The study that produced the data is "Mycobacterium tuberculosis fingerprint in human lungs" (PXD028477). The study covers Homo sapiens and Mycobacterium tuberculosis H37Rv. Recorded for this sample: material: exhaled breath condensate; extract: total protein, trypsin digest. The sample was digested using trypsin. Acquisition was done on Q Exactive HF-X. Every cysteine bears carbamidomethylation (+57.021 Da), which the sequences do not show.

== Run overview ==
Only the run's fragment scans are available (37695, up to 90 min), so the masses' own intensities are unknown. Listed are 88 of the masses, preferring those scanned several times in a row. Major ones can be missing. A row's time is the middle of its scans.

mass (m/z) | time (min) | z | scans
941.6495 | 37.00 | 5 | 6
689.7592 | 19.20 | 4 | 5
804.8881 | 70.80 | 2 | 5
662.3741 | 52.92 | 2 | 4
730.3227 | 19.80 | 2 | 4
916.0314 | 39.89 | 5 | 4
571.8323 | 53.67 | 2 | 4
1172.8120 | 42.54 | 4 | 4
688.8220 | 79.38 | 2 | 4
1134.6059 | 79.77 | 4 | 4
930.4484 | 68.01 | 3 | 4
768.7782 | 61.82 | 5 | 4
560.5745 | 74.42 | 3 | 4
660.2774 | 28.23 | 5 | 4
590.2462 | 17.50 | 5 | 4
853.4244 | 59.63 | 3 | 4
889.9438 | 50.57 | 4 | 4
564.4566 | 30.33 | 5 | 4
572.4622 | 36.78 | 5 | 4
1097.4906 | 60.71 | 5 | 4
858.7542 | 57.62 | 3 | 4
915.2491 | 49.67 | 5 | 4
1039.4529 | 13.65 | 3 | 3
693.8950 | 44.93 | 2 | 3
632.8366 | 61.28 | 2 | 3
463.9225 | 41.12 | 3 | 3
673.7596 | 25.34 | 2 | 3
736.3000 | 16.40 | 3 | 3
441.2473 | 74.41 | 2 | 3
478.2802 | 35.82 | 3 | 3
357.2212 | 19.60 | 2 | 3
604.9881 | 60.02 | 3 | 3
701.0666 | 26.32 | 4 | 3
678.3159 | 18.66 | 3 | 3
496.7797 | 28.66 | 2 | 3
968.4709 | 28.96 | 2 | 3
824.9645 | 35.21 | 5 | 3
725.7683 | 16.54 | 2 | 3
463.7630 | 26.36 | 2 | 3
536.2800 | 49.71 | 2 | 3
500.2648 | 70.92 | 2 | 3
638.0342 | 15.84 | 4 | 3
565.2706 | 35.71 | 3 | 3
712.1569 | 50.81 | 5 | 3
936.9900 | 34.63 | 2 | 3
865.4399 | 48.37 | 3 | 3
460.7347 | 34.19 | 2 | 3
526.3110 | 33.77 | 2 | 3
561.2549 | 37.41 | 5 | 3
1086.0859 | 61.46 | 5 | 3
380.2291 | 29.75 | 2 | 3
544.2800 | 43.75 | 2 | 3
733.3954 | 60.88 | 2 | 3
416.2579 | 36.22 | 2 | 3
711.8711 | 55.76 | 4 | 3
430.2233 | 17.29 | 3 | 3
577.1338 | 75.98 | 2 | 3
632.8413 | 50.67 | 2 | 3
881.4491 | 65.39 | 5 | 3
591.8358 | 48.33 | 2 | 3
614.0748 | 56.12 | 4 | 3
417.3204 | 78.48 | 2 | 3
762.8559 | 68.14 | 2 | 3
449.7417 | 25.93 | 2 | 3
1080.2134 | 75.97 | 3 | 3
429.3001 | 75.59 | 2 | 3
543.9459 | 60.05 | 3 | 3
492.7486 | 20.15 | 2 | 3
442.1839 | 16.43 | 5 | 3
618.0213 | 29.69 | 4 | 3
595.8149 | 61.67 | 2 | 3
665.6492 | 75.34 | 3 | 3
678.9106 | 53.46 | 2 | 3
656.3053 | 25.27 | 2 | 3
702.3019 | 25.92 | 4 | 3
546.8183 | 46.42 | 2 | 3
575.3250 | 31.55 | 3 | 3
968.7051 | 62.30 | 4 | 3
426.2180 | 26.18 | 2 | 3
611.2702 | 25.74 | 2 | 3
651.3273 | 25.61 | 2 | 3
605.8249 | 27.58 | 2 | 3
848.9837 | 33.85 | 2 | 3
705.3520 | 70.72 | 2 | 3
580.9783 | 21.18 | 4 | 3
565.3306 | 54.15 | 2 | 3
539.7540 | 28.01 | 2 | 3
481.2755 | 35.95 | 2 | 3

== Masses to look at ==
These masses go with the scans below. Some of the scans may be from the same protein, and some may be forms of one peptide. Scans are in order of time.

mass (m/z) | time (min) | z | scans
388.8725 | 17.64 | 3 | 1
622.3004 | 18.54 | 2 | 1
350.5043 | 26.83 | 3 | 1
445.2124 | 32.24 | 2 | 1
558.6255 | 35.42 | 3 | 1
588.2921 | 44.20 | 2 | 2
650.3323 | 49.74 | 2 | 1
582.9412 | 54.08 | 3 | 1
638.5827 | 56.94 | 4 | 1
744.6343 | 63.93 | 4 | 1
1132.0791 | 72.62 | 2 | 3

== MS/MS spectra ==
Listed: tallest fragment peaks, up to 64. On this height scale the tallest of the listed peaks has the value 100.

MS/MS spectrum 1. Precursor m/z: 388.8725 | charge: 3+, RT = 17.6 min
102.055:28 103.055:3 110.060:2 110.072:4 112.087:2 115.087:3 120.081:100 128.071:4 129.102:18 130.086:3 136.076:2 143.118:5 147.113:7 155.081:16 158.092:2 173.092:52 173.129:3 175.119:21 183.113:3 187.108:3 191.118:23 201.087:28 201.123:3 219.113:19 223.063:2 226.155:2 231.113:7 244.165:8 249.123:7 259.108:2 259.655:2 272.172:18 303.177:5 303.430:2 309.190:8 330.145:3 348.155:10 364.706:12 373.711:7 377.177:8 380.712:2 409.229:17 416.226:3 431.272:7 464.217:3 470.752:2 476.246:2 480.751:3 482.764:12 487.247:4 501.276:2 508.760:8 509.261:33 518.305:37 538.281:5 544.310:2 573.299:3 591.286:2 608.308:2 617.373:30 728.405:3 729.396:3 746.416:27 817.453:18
Marked peaks: no assignments
Rank 1: none found

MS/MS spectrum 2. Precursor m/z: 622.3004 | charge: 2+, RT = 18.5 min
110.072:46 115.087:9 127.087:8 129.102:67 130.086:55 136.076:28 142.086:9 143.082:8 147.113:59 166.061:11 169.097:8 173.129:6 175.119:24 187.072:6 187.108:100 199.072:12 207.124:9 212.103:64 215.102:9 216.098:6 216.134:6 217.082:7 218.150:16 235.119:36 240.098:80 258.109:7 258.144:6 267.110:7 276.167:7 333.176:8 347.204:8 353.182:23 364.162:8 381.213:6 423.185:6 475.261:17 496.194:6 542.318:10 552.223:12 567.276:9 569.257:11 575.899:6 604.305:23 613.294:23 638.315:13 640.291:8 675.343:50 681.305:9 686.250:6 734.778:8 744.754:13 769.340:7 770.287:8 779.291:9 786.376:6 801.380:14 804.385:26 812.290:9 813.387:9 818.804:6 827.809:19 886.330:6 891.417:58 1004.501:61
Marked peaks: 175.119 (y1 +R), 276.167 (y2 +T), 347.204 (y3 +A), 475.261 (y4 +Q), 604.305 (y5 +E), 675.343 (y6 +A), 804.385 (y7 +E), 891.417 (y8 +S), 1004.501 (y9 +L), 240.098 (b2 +QE[-18.0106]), 353.182 (b3 +L), 569.257 (b5 +SE), 640.291 (b6 +A), 769.340 (b7 +E), 786.376 (y7-H2O), 423.185 (b4-NH3), 212.103 (a2), 613.294 (parent-H2O++), 199.072 (int(SE-H2O)), 217.082 (int(SE)), 258.109 (int(EQ))
Rank 1: QE[-18.0106]LSEAEQATR
Reliability: 0.85
From: Complement C3 (C3, P01024)

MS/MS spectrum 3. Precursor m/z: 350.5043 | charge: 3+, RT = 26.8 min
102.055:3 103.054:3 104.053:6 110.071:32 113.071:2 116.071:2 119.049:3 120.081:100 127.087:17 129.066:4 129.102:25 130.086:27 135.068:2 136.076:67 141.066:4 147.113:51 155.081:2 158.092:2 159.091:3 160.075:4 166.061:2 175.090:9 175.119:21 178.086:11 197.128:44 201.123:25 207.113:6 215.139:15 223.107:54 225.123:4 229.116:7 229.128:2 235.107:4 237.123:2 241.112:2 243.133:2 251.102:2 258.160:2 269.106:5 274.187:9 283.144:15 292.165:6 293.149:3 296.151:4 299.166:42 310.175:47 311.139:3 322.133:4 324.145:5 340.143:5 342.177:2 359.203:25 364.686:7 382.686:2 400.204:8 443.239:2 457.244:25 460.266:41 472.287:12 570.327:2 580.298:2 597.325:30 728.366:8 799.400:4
Marked peaks: 175.119 (y1 +R), 274.187 (y2 +V), 460.266 (y3 +W), 597.325 (y4 +H), 299.166 (y4++), 728.366 (y5 +M), 364.686 (y5++), 799.400 (y6 +A), 400.204 (y6++), 251.102 (b2 +SY), 158.092 (y1-NH3), 443.239 (y3-NH3), 580.298 (y4-NH3), 223.107 (a2), 340.143 (int(AMH)), 104.053 (imm(M)), 110.071 (imm(H)), 136.076 (imm(Y)), 159.091 (imm(W))
Rank 1: SYAMHWVR
Reliability: 0.99
From: Immunoglobulin heavy variable 3-30-3 (IGHV3-30-3, P0DP02) (or a close relative)

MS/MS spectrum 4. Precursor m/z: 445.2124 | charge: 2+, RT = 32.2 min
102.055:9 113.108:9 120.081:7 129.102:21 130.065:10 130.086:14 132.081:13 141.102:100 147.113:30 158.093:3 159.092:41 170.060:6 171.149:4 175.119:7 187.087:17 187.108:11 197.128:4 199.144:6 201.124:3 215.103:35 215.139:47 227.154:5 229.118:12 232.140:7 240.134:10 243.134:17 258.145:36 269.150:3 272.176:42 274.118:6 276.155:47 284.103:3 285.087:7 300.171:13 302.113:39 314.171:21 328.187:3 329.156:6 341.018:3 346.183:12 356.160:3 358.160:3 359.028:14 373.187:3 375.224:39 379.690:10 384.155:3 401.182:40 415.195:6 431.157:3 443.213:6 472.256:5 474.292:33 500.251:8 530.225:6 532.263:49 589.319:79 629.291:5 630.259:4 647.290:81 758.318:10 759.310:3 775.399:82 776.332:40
Marked peaks: 175.119 (y1 +R), 232.140 (y2 +G), 346.183 (y3 +N), 532.263 (y4 +W), 647.290 (y5 +D), 776.332 (y6 +E), 243.134 (b2 +LE), 358.160 (b3 +D), 158.093 (y1-NH3), 329.156 (y3-NH3), 630.259 (y5-NH3), 758.318 (y6-H2O), 759.310 (y6-NH3), 215.139 (a2), 431.157 (int(EDW)), 102.055 (imm(E)), 159.092 (imm(W))
Rank 1: LEDWNGR
Reliability: 0.99
From: Fibrinogen gamma chain (FGG, P02679)

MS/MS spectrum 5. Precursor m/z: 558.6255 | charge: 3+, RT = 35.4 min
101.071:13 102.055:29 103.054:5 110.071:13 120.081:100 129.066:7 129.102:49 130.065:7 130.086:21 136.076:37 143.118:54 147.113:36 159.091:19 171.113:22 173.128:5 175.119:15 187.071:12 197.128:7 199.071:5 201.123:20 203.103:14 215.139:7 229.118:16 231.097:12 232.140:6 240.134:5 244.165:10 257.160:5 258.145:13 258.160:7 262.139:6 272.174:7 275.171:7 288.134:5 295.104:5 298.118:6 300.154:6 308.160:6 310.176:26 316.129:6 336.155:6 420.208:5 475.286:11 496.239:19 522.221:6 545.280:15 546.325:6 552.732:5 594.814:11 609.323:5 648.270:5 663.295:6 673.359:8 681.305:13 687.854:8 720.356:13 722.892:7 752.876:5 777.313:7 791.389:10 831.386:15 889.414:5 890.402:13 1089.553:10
Marked peaks: 147.113 (y1 +K), 420.208 (y4 +GSE), 663.295 (y6 +QD), 791.389 (y7 +K), 1089.553 (y10 +ANI), 545.280 (y10++), 594.814 (y11++ +V), 687.854 (y12++ +W), 171.113 (b2 +GL), 300.154 (b3 +E), 129.102 (y1-H2O), 130.086 (y1-NH3), 258.145 (y2-H2O), 143.118 (a2), 101.071 (imm(Q)), 102.055 (imm(E)), 159.091 (imm(W))
Rank 1: GLEWVANIKQDGSEK
Reliability: 0.90
From: Immunoglobulin heavy variable 3-7 (IGHV3-7, P01780)

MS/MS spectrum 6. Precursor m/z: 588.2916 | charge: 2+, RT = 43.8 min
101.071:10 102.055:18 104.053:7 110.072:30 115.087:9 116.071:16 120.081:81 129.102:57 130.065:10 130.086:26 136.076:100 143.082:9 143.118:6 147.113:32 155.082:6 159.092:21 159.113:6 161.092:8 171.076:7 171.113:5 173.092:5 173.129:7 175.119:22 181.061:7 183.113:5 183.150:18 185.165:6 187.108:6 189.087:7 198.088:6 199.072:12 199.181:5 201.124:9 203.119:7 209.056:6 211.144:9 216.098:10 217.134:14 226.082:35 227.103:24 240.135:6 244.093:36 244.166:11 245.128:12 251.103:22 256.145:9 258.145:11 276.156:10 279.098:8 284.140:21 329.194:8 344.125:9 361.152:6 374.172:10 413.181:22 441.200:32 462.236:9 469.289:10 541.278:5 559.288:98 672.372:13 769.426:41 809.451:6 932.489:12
Marked peaks: 147.113 (y1 +K), 276.156 (y2 +E), 462.236 (y3 +W), 559.288 (y4 +P), 672.372 (y5 +L), 769.426 (y6 +P), 932.489 (y7 +Y), 244.093 (b2 +EN), 129.102 (y1-H2O), 130.086 (y1-NH3), 258.145 (y2-H2O), 541.278 (y4-H2O), 226.082 (b2-H2O), 102.055 (a1), 216.098 (a2), 183.150 (int(PL-CO)), 211.144 (int(PL)), 256.145 (int(PW-CO)), 284.140 (int(PW)), 413.181 (int(PWE)), 136.076 (imm(Y)), 159.092 (imm(W))
Rank 1: ENYPLPWEK
Reliability: 0.99
From: Phosphatidylinositol-glycan-specific phospholipase D (GPLD1, P80108)

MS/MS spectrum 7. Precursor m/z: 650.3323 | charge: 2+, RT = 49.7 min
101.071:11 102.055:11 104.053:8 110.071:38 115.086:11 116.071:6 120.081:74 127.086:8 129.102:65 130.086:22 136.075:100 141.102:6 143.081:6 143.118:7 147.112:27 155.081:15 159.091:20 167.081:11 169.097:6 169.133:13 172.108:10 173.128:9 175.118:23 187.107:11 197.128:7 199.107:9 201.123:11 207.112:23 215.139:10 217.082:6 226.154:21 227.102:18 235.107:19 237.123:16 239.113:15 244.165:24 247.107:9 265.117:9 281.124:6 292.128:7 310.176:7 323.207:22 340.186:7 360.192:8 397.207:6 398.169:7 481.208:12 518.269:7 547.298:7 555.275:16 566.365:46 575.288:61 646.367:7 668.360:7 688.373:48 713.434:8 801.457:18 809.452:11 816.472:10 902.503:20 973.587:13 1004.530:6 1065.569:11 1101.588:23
Marked peaks: 175.118 (y1 +R), 518.269 (y5), 575.288 (y6 +G), 688.373 (y7 +I), 801.457 (y8 +L), 902.503 (y9 +T), 1065.569 (y10 +Y), 235.107 (b2 +AY), 398.169 (b3 +Y), 481.208 (b4-H2O), 207.112 (a2), 101.071 (imm(Q)), 136.075 (imm(Y))
Rank 1: AYYTLIGASGQR
Reliability: 0.90
From: Complement C3 (C3, P01024)

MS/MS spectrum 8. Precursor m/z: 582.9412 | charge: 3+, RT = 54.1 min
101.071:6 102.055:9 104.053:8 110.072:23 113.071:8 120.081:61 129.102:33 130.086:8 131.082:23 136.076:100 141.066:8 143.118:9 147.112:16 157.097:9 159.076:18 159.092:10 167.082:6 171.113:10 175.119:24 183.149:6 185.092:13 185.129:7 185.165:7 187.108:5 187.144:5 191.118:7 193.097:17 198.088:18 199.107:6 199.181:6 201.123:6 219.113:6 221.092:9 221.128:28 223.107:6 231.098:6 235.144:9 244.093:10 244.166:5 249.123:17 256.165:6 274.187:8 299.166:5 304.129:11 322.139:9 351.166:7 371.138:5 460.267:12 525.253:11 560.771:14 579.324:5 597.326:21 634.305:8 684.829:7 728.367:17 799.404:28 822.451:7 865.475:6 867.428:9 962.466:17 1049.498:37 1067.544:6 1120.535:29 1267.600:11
Relative to scan 3, this peptide measures about 697.31 Da heavier. Shared peaks include scan 3's y1, y2, y3, y4, y4++, y5 and y6.
Marked peaks: 175.119 (y1 +R), 274.187 (y2 +V), 460.267 (y3 +W), 597.326 (y4 +H), 299.166 (y4++), 728.367 (y5 +M), 799.404 (y6 +A), 962.466 (y7 +Y), 1049.498 (y8 +S), 525.253 (y8++), 159.076 (b2 +AS), 141.066 (b2-H2O), 198.088 (b3-H2O), 131.082 (a2), 221.128 (int(FT-CO)), 249.123 (int(FT)), 304.129 (int(FSS-H2O)), 322.139 (int(FSS)), 104.053 (imm(M)), 110.072 (imm(H)), 120.081 (imm(F)), 136.076 (imm(Y)), 159.092 (imm(W))
Rank 1: ASGFTFSSYAMHWVR
Reliability: 0.99
From: Immunoglobulin heavy variable 3-30-3 (IGHV3-30-3, P0DP02) (or a close relative)

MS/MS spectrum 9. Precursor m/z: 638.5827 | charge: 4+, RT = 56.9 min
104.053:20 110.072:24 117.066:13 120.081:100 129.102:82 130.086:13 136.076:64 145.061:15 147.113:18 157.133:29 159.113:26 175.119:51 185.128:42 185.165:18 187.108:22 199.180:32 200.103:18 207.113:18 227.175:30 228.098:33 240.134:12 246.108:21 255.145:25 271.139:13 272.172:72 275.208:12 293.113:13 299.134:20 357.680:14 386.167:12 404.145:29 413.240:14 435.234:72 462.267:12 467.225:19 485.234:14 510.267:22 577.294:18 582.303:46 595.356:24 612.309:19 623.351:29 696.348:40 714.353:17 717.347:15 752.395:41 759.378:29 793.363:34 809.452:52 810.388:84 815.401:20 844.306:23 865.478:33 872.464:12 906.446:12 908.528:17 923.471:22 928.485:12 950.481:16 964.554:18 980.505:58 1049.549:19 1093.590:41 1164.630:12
Marked peaks: no assignments
Rank 1: no peptide assigned

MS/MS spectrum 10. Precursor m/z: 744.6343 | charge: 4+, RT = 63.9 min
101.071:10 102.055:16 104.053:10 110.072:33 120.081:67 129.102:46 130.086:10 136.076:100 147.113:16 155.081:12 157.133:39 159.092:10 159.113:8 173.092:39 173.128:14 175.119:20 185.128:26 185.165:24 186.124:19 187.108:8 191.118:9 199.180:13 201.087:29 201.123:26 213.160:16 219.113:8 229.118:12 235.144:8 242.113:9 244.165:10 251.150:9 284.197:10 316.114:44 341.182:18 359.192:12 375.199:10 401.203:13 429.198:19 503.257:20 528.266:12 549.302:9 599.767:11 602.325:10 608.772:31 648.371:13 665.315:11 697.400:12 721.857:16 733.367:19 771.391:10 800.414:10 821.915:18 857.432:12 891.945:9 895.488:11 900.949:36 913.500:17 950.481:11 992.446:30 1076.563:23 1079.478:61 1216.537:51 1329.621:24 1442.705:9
Marked peaks: 175.119 (y1 +R), 375.199 (y3 +AE), 503.257 (y4 +Q), 602.325 (y5 +V), 733.367 (y6 +M), 992.446 (y9 +GSD), 1079.478 (y10 +S), 1216.537 (y11 +H), 608.772 (y11++), 1329.621 (y12 +L), 665.315 (y12++), 1442.705 (y13 +I), 721.857 (y13++), 771.391 (y14++ +V), 821.915 (y15++ +T), 857.432 (y16++ +A), 900.949 (y17++ +S), 950.481 (y18++ +V), 201.087 (b2 +AE), 316.114 (b3 +D), 429.198 (b4 +L), 528.266 (b5 +V), 800.414 (b8 +GKS), 913.500 (b9 +L), 1076.563 (b10 +Y), 599.767 (y11-H2O++), 891.945 (y17-H2O++), 895.488 (b9-H2O), 173.092 (a2), 401.203 (a4), 159.113 (int(VS-CO)), 173.128 (int(SL-CO)), 185.165 (int(LV-CO)), 186.124 (int(GK)), 187.108 (int(VS)), 201.123 (int(SL)), 213.160 (int(LV)), 229.118 (int(DL)), 251.150 (int(LH)), 359.192 (int(VSAT)), 101.071 (imm(Q)), 102.055 (imm(E)), 104.053 (imm(M)), 110.072 (imm(H)), 136.076 (imm(Y))
Rank 1: AEDLVGKSLYVSATVILHSGSDMVQAER
Reliability: 0.99
From: Complement C3 (C3, P01024)

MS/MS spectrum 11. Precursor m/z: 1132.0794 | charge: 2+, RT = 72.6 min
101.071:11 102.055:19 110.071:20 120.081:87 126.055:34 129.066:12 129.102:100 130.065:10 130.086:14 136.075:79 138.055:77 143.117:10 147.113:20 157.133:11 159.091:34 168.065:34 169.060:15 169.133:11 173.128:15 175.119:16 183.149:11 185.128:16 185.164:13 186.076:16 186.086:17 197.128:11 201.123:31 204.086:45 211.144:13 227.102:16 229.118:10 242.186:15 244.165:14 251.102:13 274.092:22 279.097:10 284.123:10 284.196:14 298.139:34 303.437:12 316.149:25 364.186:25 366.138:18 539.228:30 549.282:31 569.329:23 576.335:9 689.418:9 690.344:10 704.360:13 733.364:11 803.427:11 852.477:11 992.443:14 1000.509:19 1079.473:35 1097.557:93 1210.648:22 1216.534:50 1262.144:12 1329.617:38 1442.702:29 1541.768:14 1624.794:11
Relative to scan 10, the neutral mass is about 712.36 Da lighter. Recurring here: scan 10's y1, y6, y9, y10, y11, y12 and y13.
Marked peaks: 175.119 (y1 +R), 733.364 (y6), 992.443 (y9 +GSD), 1079.473 (y10 +S), 1216.534 (y11 +H), 1329.617 (y12 +L), 1442.702 (y13 +I), 1541.768 (y14 +V), 201.123 (b2 +SL), 364.186 (b3 +Y), 1624.794 (y15-H2O), 704.360 (b7-H2O), 803.427 (b8-H2O), 173.128 (a2), 101.071 (imm(Q)), 102.055 (imm(E)), 110.071 (imm(H)), 136.075 (imm(Y))
Rank 1: SLYVSATVILHSGSDMVQAER
Reliability: 0.99
From: Complement C3 (C3, P01024)

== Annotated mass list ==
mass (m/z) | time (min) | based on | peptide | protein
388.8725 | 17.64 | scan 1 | no label | -
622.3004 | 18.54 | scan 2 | QE[-18.0106]LSEAEQATR | C3
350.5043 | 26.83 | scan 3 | SYAMHWVR | IGHV3-30-3 (or a close relative)
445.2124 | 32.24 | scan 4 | LEDWNGR | FGG
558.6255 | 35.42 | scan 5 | GLEWVANIKQDGSEK | IGHV3-7
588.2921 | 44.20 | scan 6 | ENYPLPWEK | GPLD1
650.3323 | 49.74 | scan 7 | AYYTLIGASGQR | C3
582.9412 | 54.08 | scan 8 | ASGFTFSSYAMHWVR | IGHV3-30-3 (or a close relative)
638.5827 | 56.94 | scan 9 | no label | -
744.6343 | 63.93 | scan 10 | AEDLVGKSLYVSATVILHSGSDMVQAER | C3
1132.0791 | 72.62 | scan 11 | SLYVSATVILHSGSDMVQAER | C3

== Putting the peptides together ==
- Scans 2, 7, 10 and 11: 4 peptides of Complement C3 (C3, P01024). These scans cover residues 316-343, 429-439 and 533-544 of its 1663 residues.
- Scans 3 and 8: 2 peptides of Immunoglobulin heavy variable 3-30-3 (IGHV3-30-3, P0DP02). These scans cover residues 43-57 of its 117 residues. Each could also come from a close relative.